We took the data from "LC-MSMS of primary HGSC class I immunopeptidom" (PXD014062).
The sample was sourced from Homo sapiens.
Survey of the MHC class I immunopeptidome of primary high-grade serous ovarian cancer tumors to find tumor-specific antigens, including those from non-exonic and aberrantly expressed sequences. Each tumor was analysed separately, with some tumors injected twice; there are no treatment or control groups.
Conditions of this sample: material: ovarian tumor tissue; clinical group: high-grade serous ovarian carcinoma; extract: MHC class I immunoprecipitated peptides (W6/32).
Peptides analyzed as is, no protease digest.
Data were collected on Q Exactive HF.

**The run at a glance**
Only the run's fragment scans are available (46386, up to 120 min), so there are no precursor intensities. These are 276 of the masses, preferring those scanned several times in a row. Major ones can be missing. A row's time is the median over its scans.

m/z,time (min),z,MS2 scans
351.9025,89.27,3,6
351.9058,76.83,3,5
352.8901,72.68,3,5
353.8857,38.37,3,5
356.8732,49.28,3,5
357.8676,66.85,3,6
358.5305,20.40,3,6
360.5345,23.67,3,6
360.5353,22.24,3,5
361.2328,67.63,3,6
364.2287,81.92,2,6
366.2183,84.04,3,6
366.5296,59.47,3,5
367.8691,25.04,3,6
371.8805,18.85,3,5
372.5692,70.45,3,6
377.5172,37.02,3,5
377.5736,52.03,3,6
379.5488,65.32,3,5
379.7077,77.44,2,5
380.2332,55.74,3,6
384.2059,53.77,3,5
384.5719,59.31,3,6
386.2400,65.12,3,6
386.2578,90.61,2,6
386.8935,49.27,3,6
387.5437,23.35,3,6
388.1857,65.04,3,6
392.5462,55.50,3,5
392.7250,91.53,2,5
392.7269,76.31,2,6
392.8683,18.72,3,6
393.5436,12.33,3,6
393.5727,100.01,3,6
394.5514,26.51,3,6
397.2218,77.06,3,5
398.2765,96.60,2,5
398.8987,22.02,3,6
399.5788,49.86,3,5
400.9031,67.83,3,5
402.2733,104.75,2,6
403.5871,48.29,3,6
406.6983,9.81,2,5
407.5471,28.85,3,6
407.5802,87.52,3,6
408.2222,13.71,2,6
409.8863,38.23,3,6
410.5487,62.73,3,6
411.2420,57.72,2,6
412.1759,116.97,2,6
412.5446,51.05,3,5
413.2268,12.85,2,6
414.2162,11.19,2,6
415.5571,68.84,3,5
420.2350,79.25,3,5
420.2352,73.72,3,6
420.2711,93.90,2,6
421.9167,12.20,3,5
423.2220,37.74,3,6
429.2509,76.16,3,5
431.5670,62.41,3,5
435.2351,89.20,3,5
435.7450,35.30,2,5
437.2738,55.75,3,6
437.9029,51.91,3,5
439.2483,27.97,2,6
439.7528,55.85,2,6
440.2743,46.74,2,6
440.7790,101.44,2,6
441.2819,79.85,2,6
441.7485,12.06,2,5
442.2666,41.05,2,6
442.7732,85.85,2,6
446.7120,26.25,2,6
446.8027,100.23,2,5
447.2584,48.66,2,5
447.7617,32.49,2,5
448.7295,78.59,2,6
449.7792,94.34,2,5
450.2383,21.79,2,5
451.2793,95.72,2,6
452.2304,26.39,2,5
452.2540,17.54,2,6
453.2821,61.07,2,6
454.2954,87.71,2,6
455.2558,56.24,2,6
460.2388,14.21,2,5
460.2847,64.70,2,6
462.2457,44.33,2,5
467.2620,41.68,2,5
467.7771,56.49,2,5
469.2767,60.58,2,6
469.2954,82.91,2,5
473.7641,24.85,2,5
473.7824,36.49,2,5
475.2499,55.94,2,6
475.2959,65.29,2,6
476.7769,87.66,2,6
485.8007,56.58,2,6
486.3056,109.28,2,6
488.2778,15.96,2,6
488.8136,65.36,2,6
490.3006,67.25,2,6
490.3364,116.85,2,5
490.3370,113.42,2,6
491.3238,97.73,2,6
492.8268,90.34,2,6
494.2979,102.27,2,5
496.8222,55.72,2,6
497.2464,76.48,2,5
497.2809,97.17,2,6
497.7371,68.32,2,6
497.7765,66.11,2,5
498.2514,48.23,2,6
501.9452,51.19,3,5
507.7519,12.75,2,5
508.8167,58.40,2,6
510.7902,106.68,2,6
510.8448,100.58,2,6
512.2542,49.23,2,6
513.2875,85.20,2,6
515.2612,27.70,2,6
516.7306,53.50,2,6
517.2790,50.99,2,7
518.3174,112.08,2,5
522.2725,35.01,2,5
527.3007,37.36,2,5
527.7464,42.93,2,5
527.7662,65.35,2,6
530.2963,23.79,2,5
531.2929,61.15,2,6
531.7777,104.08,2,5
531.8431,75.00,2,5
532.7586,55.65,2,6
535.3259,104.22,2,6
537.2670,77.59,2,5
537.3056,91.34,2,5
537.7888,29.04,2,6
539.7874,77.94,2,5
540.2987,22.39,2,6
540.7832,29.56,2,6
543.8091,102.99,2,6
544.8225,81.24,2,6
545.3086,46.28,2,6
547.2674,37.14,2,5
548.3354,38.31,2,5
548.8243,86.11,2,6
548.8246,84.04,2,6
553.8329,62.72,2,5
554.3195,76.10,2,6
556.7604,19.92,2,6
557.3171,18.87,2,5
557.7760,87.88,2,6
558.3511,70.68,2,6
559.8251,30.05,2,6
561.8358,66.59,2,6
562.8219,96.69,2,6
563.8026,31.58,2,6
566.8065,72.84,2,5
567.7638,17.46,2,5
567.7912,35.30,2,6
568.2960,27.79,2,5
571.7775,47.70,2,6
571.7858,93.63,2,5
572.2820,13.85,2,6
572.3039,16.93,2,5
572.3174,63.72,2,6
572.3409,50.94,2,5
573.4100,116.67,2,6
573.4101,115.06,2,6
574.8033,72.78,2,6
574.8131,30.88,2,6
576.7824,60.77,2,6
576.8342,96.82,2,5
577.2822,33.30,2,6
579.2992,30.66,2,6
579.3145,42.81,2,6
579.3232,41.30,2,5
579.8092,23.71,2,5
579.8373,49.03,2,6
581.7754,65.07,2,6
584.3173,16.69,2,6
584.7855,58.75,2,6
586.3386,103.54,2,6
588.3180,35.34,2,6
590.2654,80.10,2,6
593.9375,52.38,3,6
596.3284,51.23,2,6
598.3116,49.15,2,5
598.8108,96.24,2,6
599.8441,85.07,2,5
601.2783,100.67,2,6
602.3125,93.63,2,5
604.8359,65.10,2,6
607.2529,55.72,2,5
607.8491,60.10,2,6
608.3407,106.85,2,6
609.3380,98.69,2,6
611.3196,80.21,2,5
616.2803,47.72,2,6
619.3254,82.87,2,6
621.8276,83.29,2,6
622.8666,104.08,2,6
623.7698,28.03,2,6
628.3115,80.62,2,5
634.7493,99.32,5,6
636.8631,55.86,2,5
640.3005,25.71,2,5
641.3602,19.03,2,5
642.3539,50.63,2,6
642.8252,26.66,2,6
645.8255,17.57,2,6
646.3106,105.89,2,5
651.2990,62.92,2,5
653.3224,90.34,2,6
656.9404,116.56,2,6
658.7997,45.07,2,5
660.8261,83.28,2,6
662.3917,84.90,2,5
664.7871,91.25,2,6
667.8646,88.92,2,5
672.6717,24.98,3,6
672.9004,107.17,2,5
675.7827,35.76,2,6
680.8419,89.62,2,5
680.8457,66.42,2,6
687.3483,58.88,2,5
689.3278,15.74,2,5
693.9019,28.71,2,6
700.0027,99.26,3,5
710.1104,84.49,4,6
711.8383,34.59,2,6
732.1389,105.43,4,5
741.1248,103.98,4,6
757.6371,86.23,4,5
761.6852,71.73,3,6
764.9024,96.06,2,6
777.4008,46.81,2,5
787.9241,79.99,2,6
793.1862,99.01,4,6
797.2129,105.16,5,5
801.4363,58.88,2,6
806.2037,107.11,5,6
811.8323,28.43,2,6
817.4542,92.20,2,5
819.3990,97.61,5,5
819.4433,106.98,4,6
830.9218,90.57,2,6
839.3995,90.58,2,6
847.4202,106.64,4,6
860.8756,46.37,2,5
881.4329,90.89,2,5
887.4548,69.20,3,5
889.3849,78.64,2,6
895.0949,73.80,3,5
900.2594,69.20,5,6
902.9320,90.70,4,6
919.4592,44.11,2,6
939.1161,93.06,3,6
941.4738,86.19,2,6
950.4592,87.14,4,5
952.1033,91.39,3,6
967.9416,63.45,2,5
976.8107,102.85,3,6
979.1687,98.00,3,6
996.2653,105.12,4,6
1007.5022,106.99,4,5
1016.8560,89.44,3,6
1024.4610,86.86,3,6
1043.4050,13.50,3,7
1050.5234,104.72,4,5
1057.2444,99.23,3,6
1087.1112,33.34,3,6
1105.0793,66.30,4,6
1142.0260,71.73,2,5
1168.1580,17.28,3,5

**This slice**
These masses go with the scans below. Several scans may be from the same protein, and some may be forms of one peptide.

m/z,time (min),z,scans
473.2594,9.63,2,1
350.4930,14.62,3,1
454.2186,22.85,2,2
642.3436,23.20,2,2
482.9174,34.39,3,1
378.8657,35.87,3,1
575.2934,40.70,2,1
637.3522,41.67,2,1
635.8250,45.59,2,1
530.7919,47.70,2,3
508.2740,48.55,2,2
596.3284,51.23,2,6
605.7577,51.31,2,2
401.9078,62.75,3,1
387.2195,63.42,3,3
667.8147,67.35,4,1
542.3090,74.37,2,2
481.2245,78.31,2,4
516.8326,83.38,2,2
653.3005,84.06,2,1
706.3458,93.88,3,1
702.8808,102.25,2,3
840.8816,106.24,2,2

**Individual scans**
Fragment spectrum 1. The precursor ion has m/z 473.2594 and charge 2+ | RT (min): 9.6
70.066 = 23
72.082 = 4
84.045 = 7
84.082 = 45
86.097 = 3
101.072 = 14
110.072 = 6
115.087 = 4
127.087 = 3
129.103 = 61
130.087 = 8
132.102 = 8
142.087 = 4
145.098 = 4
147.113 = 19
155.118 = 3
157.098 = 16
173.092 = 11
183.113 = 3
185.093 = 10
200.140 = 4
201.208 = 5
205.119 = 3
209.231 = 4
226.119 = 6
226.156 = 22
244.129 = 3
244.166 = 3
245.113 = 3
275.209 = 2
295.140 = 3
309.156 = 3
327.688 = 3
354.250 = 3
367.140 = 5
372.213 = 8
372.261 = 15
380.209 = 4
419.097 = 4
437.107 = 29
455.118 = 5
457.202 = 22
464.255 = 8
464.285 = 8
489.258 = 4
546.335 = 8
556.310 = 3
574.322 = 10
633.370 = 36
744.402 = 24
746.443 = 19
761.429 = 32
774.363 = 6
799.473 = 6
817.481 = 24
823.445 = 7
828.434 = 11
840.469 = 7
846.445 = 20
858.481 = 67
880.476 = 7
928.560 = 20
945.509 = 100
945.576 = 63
Peak assignments:
y2: 205.119
y5: 546.335
y6: 633.370
y7: 761.429
y8: 858.481
b2: 185.093
b5: 457.202
b8: 828.434
y7-NH3: 744.402
y7-H2O++: 372.213
y8-H2O: 840.469
b3-H2O: 295.140
a2: 157.098
p-H2O++: 464.255
p: 945.509
imm. P: 70.066
imm. V: 72.082
imm. Q-NH3: 84.045
imm. K-NH3: 84.082
imm. Q: 101.072
Match: SPQSGRKSV - very high
Apparently also in the isolation window: KASSSLPKK, 2+, precursor 473.29. Ions: y1 147.113, b2 200.140, y2 275.209, y3 372.261, b6 574.322, y7 746.443, b8 799.473, y8 817.481

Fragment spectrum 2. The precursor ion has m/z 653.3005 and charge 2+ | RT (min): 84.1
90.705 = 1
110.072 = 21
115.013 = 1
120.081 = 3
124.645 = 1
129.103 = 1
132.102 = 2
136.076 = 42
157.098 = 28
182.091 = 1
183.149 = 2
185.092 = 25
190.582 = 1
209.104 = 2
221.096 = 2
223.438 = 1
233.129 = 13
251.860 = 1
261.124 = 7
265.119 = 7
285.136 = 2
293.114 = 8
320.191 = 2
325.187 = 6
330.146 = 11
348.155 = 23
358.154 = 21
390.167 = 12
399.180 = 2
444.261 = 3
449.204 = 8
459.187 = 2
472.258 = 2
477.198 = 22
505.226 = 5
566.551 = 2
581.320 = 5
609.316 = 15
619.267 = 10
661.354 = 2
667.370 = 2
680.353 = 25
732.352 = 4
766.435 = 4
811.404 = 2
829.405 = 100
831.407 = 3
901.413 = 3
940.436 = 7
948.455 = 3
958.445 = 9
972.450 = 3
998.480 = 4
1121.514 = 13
Peak assignments:
y2: 221.096
y3: 358.154
y4: 505.226
y5: 619.267
y6: 732.352
y7: 829.405
y8: 958.445
y9: 1121.514
b2: 185.092
b3: 348.155
b4: 477.198
b8: 948.455
y8-H2O: 940.436
b3-H2O: 330.146
b4-H2O: 459.187
a2: 157.098
a4: 449.204
int HA: 209.104
int PY-CO: 233.129
int PY: 261.124
int YE-CO: 265.119
int FH: 285.136
int YE: 293.114
int PLN: 325.187
int PYE: 390.167
int NFH: 399.180
int PLNF: 472.258
int PLNFH: 609.316
int PLNFHA: 680.353
imm. H: 110.072
imm. F: 120.081
imm. Y: 136.076
Match: SPYEPLNFHAM - very high

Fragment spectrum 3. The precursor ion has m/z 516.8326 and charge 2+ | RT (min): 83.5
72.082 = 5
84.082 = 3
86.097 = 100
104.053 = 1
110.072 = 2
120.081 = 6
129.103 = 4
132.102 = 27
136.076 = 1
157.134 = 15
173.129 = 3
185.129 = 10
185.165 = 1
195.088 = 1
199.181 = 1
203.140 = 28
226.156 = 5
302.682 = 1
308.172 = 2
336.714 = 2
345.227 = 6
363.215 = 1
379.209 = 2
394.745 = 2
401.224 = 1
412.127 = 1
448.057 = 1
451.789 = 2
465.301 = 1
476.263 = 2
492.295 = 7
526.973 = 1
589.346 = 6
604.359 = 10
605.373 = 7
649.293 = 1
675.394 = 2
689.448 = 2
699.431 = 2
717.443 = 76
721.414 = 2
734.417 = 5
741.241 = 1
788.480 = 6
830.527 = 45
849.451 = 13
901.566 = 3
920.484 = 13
Peak assignments:
y1: 132.102
y2: 203.140
b2: 226.156
b3: 363.215
b6: 604.359
b6++: 302.682
b7: 717.443
b8: 830.527
b9: 901.566
y2-H2O: 185.129
b7-H2O: 699.431
a7: 689.448
int HG: 195.088
int HGI: 308.172
int HGIA: 379.209
int PHGIA: 476.263
int PHGIAI: 589.346
imm. K-NH3: 84.082
imm. L/I: 86.097
imm. H: 110.072
Match: KPHGIAIIAL - very high

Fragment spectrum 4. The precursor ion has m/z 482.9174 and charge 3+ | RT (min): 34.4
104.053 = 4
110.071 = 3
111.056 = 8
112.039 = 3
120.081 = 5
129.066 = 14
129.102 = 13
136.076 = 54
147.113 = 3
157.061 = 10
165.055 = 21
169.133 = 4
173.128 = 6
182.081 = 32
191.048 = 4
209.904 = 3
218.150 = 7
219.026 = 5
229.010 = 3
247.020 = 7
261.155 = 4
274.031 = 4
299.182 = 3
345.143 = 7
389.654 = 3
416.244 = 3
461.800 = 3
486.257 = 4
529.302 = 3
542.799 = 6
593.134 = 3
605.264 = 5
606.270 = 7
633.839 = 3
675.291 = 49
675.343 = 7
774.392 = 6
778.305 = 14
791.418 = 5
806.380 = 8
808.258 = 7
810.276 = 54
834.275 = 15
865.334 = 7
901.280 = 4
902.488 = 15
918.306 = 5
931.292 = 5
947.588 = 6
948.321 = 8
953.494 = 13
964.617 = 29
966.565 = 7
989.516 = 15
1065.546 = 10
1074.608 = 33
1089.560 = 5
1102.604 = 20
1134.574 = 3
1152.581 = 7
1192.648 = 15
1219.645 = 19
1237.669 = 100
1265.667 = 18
Peak assignments:
y1: 182.081
y2: 345.143
b3: 416.244
b6: 774.392
b7: 902.488
b8: 989.516
b9: 1102.604
b10: 1265.667
b8-H2O++: 486.257
b9-H2O++: 542.799
a9: 1074.608
a10: 1237.669
imm. M: 104.053
imm. Y: 136.076
Match: RMKETQKSIYY - very high

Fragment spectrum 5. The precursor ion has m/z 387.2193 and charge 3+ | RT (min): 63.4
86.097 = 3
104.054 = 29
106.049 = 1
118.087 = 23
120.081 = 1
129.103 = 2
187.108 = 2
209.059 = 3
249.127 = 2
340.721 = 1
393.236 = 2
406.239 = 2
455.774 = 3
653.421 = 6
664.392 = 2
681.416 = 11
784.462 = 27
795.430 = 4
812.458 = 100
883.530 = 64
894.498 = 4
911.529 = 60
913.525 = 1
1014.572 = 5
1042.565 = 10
Peak assignments:
y1: 118.087
y2: 249.127
b6: 681.416
b7: 812.458
b8: 911.529
b9: 1042.565
b3-NH3: 393.236
b6-NH3: 664.392
b7-NH3: 795.430
b8-NH3: 894.498
a6: 653.421
a7: 784.462
a8: 883.530
a9: 1014.572
imm. M: 104.054
Match: RPRATVMVMV - high

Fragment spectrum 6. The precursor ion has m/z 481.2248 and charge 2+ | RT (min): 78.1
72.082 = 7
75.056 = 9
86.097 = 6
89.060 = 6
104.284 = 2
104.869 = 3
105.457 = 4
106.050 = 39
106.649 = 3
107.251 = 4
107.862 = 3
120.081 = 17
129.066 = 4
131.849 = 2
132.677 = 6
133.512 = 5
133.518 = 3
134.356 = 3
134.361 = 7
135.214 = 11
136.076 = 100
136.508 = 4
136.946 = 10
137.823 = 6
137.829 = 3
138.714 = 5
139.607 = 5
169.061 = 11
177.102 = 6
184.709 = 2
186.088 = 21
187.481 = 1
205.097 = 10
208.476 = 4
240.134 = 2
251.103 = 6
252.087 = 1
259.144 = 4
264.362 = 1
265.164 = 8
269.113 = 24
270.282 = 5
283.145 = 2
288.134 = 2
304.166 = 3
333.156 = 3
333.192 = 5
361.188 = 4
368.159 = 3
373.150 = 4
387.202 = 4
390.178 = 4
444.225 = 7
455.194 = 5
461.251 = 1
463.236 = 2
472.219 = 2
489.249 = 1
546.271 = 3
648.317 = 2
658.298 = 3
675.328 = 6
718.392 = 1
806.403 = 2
Peak assignments:
y1: 106.050
y2: 269.113
b2: 186.088
b3: 333.156
b4: 390.178
b5: 489.249
b6: 546.271
y2-H2O: 251.103
y4-H2O: 455.194
b2-NH3: 169.061
b4-NH3: 373.150
b7-H2O: 675.328
a5: 461.251
p-H2O++: 472.219
int FG-CO: 177.102
int FG: 205.097
int FGV: 304.166
int FGVG: 361.188
int GFY: 368.159
imm. V: 72.082
imm. F: 120.081
imm. Y: 136.076
Match: GQFGVGFYS - very high

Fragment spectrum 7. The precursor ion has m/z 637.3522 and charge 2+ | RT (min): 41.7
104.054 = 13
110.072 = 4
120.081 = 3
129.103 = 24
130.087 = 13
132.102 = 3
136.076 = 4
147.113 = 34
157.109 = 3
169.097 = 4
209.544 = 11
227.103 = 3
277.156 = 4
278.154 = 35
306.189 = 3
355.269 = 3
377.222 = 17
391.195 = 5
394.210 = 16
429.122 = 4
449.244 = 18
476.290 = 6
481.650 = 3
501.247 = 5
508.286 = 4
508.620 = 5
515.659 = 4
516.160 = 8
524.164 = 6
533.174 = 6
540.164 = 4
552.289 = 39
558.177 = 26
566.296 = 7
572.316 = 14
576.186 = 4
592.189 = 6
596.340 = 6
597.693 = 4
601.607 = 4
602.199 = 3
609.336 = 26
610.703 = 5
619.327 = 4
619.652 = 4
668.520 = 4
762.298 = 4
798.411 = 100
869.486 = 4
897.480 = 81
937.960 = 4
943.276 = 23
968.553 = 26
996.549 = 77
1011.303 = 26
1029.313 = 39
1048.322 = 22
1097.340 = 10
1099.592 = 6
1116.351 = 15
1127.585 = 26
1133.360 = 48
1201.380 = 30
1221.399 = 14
Peak assignments:
y1: 147.113
y2: 278.154
y3: 377.222
y4: 476.290
b5: 572.316
b7: 798.411
b8: 897.480
b8++: 449.244
b9: 996.549
b10: 1127.585
y1-H2O: 129.103
y1-NH3: 130.087
y10-H2O: 1099.592
b7-NH3++: 391.195
a8: 869.486
a9: 968.553
int PE: 227.103
imm. M: 104.054
Match: RTISNPEVVMK - very high

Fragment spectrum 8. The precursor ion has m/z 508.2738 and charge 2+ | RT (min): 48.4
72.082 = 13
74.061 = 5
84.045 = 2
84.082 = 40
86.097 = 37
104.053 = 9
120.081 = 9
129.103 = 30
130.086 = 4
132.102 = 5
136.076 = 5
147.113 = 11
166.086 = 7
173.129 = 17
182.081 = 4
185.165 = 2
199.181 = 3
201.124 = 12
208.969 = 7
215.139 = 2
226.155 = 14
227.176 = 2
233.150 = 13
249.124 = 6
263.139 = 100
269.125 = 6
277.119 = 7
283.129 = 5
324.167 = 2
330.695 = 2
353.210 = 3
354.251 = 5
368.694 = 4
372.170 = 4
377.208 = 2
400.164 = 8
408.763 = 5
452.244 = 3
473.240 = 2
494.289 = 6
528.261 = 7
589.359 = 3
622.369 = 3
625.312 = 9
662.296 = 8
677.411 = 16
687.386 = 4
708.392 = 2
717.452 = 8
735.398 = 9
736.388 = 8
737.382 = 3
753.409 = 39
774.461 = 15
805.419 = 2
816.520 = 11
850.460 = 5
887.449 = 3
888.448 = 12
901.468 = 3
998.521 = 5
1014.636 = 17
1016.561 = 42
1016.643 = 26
Peak assignments:
y1: 166.086
y2: 263.139
y6: 662.296
y8: 887.449
b2: 226.155
b3: 354.251
b6: 622.369
b7: 753.409
b7++: 377.208
b8: 850.460
b7-H2O: 735.398
b7-NH3: 736.388
b7-NH3++: 368.694
int PGN: 269.125
int PGNM: 400.164
int PKPGNM: 625.312
imm. K-NH3: 84.082
imm. M: 104.053
imm. F: 120.081
Match: KPKPGNMPF - very high

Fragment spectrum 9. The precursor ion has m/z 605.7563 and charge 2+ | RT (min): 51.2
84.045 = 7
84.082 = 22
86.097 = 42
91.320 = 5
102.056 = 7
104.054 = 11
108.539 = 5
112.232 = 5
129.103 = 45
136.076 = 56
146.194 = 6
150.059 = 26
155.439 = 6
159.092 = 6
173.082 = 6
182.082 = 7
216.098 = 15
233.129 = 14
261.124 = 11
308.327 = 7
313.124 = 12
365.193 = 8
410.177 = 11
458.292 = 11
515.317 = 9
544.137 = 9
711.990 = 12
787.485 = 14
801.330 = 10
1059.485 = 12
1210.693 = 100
Peak assignments:
y1: 150.059
y2: 313.124
y3: 410.177
b2: 216.098
imm. E-H2O: 84.045
imm. L/I: 86.097
imm. E: 102.056
imm. M: 104.054
imm. Y: 136.076
Match: SQIDNNEPYM - high

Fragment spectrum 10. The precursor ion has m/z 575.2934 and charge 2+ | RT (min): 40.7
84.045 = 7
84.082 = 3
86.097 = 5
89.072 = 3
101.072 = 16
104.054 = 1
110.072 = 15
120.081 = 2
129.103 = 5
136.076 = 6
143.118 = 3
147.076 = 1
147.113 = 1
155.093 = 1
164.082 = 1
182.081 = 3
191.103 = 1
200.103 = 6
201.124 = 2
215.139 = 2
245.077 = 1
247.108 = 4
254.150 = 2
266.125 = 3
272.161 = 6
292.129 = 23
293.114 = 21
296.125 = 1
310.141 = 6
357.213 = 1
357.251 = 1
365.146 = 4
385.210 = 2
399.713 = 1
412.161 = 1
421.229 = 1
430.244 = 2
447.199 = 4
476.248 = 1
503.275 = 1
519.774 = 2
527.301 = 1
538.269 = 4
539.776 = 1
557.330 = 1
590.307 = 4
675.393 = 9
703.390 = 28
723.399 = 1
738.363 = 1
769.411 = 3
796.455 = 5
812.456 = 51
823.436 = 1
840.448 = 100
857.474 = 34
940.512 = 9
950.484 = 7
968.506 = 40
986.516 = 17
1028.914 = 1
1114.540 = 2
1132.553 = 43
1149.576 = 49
Peak assignments:
y1: 182.081
y2: 310.141
y3: 447.199
y7: 950.484
y8++: 539.776
b2: 200.103
b4: 503.275
b5: 590.307
b6: 703.390
b7: 840.448
b8: 968.506
y2-H2O: 292.129
y2-NH3: 293.114
b8-NH3++: 476.248
a6: 675.393
a7: 812.456
a8: 940.512
p: 1149.576
int SL: 201.124
int HQ: 266.125
imm. Q-NH3: 84.045
imm. L/I: 86.097
imm. Q: 101.072
imm. H: 110.072
imm. F: 120.081
imm. Y: 136.076
Match: AQFRSLHQY - very high

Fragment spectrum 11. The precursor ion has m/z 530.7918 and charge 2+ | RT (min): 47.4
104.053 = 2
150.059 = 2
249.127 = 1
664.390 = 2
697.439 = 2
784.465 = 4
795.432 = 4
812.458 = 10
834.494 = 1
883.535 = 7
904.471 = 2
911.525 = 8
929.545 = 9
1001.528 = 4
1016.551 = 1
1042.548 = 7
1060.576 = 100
Relative to scan 5, this peptide measures about 99.07 Da lighter. Shared peaks include that scan's b7 and b8. Moved by the same mass: scan 5's y2 to 150.059 (y1 here).
Peak assignments:
y1: 150.059
y2: 249.127
y8: 904.471
b7: 812.458
b8: 911.525
b6-NH3: 664.390
b7-NH3: 795.432
a7: 784.465
a8: 883.535
p: 1060.576
imm. M: 104.053
Match: RPRATVMVM - high

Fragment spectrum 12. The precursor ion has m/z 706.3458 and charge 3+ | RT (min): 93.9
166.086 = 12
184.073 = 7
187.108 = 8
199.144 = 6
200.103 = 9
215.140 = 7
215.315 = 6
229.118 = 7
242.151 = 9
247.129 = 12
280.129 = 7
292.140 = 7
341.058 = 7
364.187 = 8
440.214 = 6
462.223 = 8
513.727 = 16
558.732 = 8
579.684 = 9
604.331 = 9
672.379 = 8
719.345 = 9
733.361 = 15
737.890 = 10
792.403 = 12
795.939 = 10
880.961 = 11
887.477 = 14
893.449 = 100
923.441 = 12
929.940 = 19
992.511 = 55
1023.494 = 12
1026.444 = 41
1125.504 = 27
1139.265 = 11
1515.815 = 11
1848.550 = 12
Peak assignments:
y6: 792.403
y7: 893.449
y8: 992.511
b3: 292.140
b7: 719.345
b9: 923.441
b9++: 462.223
b10: 1026.444
b10++: 513.727
b11: 1125.504
y2-H2O: 242.151
int VV: 199.144
Match: PGHLQEGFGCVVTNRFDQL - high

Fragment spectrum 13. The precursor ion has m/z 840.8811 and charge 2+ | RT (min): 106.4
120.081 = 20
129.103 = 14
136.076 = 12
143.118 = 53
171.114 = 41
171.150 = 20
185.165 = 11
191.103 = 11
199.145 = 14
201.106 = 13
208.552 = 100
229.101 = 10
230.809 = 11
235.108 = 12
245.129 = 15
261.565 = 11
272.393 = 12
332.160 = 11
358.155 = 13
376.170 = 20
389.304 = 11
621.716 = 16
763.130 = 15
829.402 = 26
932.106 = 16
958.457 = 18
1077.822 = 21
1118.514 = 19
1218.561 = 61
Peak assignments:
y3: 358.155
y7: 829.402
y10: 1218.561
b2: 229.101
b3: 376.170
a2: 201.106
int PFS: 332.160
imm. F: 120.081
imm. Y: 136.076
Match: MPFSPYEPLNFHAM - high

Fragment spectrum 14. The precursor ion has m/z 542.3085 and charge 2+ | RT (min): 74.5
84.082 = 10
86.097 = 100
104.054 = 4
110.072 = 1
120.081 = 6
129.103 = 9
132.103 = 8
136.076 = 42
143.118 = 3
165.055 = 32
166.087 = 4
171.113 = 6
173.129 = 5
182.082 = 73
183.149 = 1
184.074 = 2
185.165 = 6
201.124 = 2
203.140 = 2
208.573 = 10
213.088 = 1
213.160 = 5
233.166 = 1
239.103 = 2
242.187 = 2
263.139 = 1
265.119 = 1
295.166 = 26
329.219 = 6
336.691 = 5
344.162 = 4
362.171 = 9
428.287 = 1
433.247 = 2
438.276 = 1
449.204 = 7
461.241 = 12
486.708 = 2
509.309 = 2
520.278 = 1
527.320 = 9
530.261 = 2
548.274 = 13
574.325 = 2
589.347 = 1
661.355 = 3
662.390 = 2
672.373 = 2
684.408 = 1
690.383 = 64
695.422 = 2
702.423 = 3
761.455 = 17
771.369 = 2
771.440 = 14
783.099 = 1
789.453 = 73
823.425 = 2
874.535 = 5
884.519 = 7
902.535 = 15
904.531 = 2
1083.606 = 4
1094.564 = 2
Peak assignments:
y1: 182.082
y2: 295.166
b2: 242.187
b3: 329.219
b5: 527.320
b6: 690.383
b7: 789.453
b8: 902.535
b5-H2O: 509.309
b6-H2O: 672.373
b6-H2O++: 336.691
b7-H2O: 771.440
b8-H2O: 884.519
a6: 662.390
a7: 761.455
a8: 874.535
p: 1083.606
int LS-CO: 173.129
int VL-CO: 185.165
int LS: 201.124
int VL: 213.160
int YV: 263.139
int TY: 265.119
int PTY-H2O: 344.162
int PTY: 362.171
int SPTY: 449.204
int PTYV: 461.241
int PTYVL: 574.325
imm. K-NH3: 84.082
imm. L/I: 86.097
imm. Y: 136.076
Match: KLSPTYVLY - very high

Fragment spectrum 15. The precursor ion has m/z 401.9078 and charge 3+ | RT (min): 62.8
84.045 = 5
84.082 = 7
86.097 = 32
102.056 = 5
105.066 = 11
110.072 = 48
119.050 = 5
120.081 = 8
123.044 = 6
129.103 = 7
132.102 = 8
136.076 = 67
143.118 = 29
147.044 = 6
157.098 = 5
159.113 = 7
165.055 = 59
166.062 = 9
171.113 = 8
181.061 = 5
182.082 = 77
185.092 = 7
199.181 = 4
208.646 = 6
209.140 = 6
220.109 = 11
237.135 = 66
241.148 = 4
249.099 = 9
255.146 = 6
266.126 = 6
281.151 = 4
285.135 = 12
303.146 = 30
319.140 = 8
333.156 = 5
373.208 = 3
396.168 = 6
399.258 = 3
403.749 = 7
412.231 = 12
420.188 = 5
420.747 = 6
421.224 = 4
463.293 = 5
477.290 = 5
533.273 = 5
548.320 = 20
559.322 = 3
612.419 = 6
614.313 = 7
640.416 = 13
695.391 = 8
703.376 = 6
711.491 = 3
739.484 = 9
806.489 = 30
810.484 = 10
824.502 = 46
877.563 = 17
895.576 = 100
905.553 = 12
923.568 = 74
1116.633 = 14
Peak assignments:
y1: 182.082
y2: 281.151
b5: 640.416
b7: 824.502
b8: 923.568
b7-H2O: 806.489
b7-H2O++: 403.749
b8-H2O: 905.553
a5: 612.419
a8: 895.576
imm. E-H2O: 84.045
imm. K-NH3: 84.082
imm. L/I: 86.097
imm. E: 102.056
imm. Y: 136.076
Match: KLREIPSVVY - high

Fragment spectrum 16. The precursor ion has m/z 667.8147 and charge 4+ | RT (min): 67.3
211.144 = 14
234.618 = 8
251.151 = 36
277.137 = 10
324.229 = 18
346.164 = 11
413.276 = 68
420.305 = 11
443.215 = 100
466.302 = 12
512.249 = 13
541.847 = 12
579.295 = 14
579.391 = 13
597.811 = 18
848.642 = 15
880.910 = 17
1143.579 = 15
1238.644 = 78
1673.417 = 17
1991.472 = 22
Peak assignments:
y3: 346.164
y4: 443.215
y9++: 512.249
b2: 251.151
b5: 579.295
Match: IHEAQQAMDIHFHSPAFQHPPTE - low

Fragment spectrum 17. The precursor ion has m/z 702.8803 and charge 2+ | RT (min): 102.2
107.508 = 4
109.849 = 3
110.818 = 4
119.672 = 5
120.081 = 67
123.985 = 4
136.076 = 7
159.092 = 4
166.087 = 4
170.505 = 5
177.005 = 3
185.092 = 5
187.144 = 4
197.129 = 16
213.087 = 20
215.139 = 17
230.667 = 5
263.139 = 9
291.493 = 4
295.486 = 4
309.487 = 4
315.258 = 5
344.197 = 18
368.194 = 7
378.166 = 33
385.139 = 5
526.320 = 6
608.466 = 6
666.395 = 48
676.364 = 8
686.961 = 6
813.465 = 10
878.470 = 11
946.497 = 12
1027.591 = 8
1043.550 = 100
Peak assignments:
y1: 166.087
y3: 378.166
y6: 676.364
y9: 946.497
y10: 1043.550
b2: 215.139
b10: 1027.591
b2-H2O: 197.129
b3-H2O: 344.197
a2: 187.144
int PD-CO: 185.092
int PD: 213.087
int PNGV: 368.194
imm. F: 120.081
Match: LTFPNGVKGLPDF - very high

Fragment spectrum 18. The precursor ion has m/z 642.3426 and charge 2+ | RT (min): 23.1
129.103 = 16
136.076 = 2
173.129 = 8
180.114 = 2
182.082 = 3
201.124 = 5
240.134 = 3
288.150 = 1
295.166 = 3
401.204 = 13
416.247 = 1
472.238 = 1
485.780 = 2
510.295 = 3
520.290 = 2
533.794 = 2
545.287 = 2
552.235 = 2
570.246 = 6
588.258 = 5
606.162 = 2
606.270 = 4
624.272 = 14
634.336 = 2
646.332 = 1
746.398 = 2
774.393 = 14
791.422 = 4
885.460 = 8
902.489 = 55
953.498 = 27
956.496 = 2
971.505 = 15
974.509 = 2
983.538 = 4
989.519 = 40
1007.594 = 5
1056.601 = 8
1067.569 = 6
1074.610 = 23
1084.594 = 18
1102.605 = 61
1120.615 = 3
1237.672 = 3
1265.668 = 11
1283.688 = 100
Compared with scan 4, the neutral mass is about 163.06 Da lighter. Shared peaks include that scan's b3, b6, b7, b8, b9 and y1.
Peak assignments:
y1: 182.082
y2: 295.166
y4: 510.295
b2: 288.150
b3: 416.247
b4: 545.287
b5: 646.332
b6: 774.393
b7: 902.489
b8: 989.519
b9: 1102.605
b7-NH3: 885.460
b8-H2O: 971.505
b9-H2O: 1084.594
a6: 746.398
a9: 1074.610
p: 1283.688
int SI-CO: 173.129
int SI: 201.124
imm. Y: 136.076
Match: RMKETQKSIY - very high

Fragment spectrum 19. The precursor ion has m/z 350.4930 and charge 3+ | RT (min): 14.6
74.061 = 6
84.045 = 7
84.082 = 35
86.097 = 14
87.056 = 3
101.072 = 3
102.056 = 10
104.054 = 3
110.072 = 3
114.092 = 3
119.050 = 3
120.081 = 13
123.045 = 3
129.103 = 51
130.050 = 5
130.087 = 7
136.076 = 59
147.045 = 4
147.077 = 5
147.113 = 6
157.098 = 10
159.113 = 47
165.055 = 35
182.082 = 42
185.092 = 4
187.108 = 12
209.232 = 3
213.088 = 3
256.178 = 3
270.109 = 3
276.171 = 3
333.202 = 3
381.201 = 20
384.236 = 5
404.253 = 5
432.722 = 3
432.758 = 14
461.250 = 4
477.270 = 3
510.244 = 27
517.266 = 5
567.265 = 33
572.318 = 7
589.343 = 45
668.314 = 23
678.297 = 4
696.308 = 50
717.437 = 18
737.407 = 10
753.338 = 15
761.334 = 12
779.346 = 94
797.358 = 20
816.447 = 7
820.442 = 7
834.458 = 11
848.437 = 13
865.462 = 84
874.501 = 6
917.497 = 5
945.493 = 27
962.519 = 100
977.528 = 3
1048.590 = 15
Peak assignments:
y1: 182.082
b3: 381.201
b4: 510.244
b5: 567.265
b6: 696.308
b7: 797.358
b6-H2O: 678.297
b7-H2O: 779.346
a6: 668.314
imm. T: 74.061
imm. E-H2O: 84.045
imm. E: 102.056
imm. H: 110.072
imm. Y: 136.076
Match: RSHEGETAY - very high

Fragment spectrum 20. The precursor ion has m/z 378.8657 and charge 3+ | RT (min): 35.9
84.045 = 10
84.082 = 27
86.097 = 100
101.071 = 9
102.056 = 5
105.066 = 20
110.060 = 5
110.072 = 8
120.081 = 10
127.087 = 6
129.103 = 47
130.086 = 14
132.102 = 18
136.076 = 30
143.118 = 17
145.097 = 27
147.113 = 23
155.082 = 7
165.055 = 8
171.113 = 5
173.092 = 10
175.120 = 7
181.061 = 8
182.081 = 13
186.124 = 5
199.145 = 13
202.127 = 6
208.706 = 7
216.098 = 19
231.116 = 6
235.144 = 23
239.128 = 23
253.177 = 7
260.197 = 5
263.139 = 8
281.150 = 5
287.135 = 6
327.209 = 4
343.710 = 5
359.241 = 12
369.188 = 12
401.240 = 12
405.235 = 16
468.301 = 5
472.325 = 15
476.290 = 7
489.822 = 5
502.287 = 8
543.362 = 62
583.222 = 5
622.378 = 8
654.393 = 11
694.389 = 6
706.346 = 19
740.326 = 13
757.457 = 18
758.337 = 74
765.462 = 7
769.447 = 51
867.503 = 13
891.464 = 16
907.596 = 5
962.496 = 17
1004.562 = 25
Peak assignments:
y1: 147.113
y2: 260.197
y4: 476.290
y6: 706.346
y8: 891.464
y9: 962.496
b2: 173.092
y1-H2O: 129.103
y1-NH3: 130.086
b2-H2O: 155.082
a2: 145.097
imm. K-NH3: 84.082
imm. L/I: 86.097
Match: ATAGKDDCLLK - very high

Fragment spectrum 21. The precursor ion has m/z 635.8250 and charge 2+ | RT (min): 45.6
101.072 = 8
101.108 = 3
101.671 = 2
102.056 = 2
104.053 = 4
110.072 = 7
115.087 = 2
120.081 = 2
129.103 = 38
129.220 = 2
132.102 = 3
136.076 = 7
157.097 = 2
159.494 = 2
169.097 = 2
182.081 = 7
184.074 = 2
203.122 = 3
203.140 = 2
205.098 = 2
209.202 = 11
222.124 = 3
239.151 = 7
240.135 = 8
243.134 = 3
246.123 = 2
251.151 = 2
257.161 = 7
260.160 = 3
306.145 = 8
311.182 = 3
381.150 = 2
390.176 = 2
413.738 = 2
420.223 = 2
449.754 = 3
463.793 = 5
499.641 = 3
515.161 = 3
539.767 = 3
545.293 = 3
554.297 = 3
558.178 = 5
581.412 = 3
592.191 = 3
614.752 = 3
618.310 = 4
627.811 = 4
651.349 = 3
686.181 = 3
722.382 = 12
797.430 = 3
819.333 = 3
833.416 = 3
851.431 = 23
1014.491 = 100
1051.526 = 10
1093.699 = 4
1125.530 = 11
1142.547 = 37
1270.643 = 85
Peak assignments:
y1: 182.081
y5: 651.349
y6: 722.382
y7: 851.431
y8: 1014.491
y9: 1142.547
b2: 257.161
b3: 420.223
b9++: 545.293
y7-H2O: 833.416
y9-NH3: 1125.530
b2-H2O: 239.151
b2-NH3: 240.135
a1: 101.108
p: 1270.643
int LE: 243.134
imm. Q: 101.072
imm. E: 102.056
imm. Y: 136.076
Match: KQYEAARLEY - very high

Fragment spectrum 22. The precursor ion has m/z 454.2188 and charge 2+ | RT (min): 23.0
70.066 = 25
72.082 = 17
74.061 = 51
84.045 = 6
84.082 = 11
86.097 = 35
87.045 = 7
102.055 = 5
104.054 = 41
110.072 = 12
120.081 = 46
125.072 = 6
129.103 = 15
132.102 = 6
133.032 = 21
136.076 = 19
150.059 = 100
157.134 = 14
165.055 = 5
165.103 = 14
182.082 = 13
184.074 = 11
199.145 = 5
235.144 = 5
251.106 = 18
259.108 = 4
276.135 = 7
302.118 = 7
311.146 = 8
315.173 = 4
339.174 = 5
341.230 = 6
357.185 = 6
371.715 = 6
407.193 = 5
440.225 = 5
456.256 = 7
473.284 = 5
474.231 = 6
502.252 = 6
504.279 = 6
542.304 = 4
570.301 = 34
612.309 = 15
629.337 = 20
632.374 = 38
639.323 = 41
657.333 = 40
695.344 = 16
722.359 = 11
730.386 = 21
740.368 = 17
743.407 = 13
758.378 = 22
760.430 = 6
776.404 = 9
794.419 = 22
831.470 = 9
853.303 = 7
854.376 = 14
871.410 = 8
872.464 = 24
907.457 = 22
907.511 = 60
Peak assignments:
y1: 150.059
y2: 251.106
b3: 341.230
b4: 456.256
b5: 570.301
b6: 657.333
b7: 758.378
b6-H2O: 639.323
b7-H2O: 740.368
a2: 157.134
a5: 542.304
a6: 629.337
a7: 730.386
imm. T: 74.061
imm. L/I: 86.097
imm. M: 104.054
Match: ALRDNSTM - very high

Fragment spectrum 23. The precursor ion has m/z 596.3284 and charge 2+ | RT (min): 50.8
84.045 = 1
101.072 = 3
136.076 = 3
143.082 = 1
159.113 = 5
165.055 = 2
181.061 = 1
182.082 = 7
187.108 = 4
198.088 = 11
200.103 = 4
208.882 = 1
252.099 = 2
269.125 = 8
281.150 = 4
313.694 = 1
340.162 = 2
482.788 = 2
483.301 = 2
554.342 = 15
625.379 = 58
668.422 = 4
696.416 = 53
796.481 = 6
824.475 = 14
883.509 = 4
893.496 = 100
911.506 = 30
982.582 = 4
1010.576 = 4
Peak assignments: none made
Match: no reliable match

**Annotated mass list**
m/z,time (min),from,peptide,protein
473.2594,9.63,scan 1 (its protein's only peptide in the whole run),SPQSGRKSV,RALGPS2 (rests on one peptide)
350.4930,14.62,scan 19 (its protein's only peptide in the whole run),RSHEGETAY,SRSF1 (rests on one peptide)
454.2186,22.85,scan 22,ALRDNSTM,HSP90AB1 (or a close relative)
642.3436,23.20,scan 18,RMKETQKSIY,HSP90AB1
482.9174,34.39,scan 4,RMKETQKSIYY,HSP90AB1
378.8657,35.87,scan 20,ATAGKDDCLLK,DMXL2 (or a close relative)
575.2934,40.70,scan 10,AQFRSLHQY,DYM
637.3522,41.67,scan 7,RTISNPEVVMK,AFDN
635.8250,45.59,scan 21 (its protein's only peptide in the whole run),KQYEAARLEY,ARFIP2 (rests on one peptide)
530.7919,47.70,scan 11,RPRATVMVM,ATP6AP2
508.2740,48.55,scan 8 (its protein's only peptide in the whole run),KPKPGNMPF,MAML1 (rests on one peptide)
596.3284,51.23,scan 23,unknown,-
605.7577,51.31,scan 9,SQIDNNEPYM,EIF3I
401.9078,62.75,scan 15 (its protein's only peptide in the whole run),KLREIPSVVY,SHOC2 (rests on one peptide)
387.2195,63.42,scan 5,RPRATVMVMV,ATP6AP2
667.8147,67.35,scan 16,IHEAQQAMDIHFHSPAFQHPPTE (uncertain),"CLU, if the peptide is right"
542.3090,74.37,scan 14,KLSPTYVLY,AFDN
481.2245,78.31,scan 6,GQFGVGFYS,HSP90AB1 (or a close relative)
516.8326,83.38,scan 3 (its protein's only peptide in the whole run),KPHGIAIIAL,CA8 (rests on one peptide)
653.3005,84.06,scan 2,SPYEPLNFHAM,CLU
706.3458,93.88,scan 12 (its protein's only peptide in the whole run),PGHLQEGFGCVVTNRFDQL,SERBP1 (rests on one peptide)
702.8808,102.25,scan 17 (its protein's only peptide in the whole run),LTFPNGVKGLPDF,DECR2 (rests on one peptide)
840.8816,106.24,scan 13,MPFSPYEPLNFHAM,CLU

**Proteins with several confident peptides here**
- Scans 2 and 13: 2 peptides of Clusterin (CLU, P10909). These scans cover residues 230-243 of its 449 residues. Scan 16 may belong here too.
- Scans 4, 6, 18 and 22: 4 peptides of Heat shock protein HSP 90-beta (HSP90AB1, P08238). These scans cover residues 127-135, 475-485 and 610-617 of its 724 residues. 2 of the peptides could also come from a close relative.
- Scans 5 and 11: 2 peptides of Renin receptor (ATP6AP2, O75787). These scans cover residues 71-80 of its 350 residues.
- Scans 7 and 14: 2 peptides of Afadin (AFDN, P55196). These scans cover residues 213-223 and 631-639 of its 1824 residues.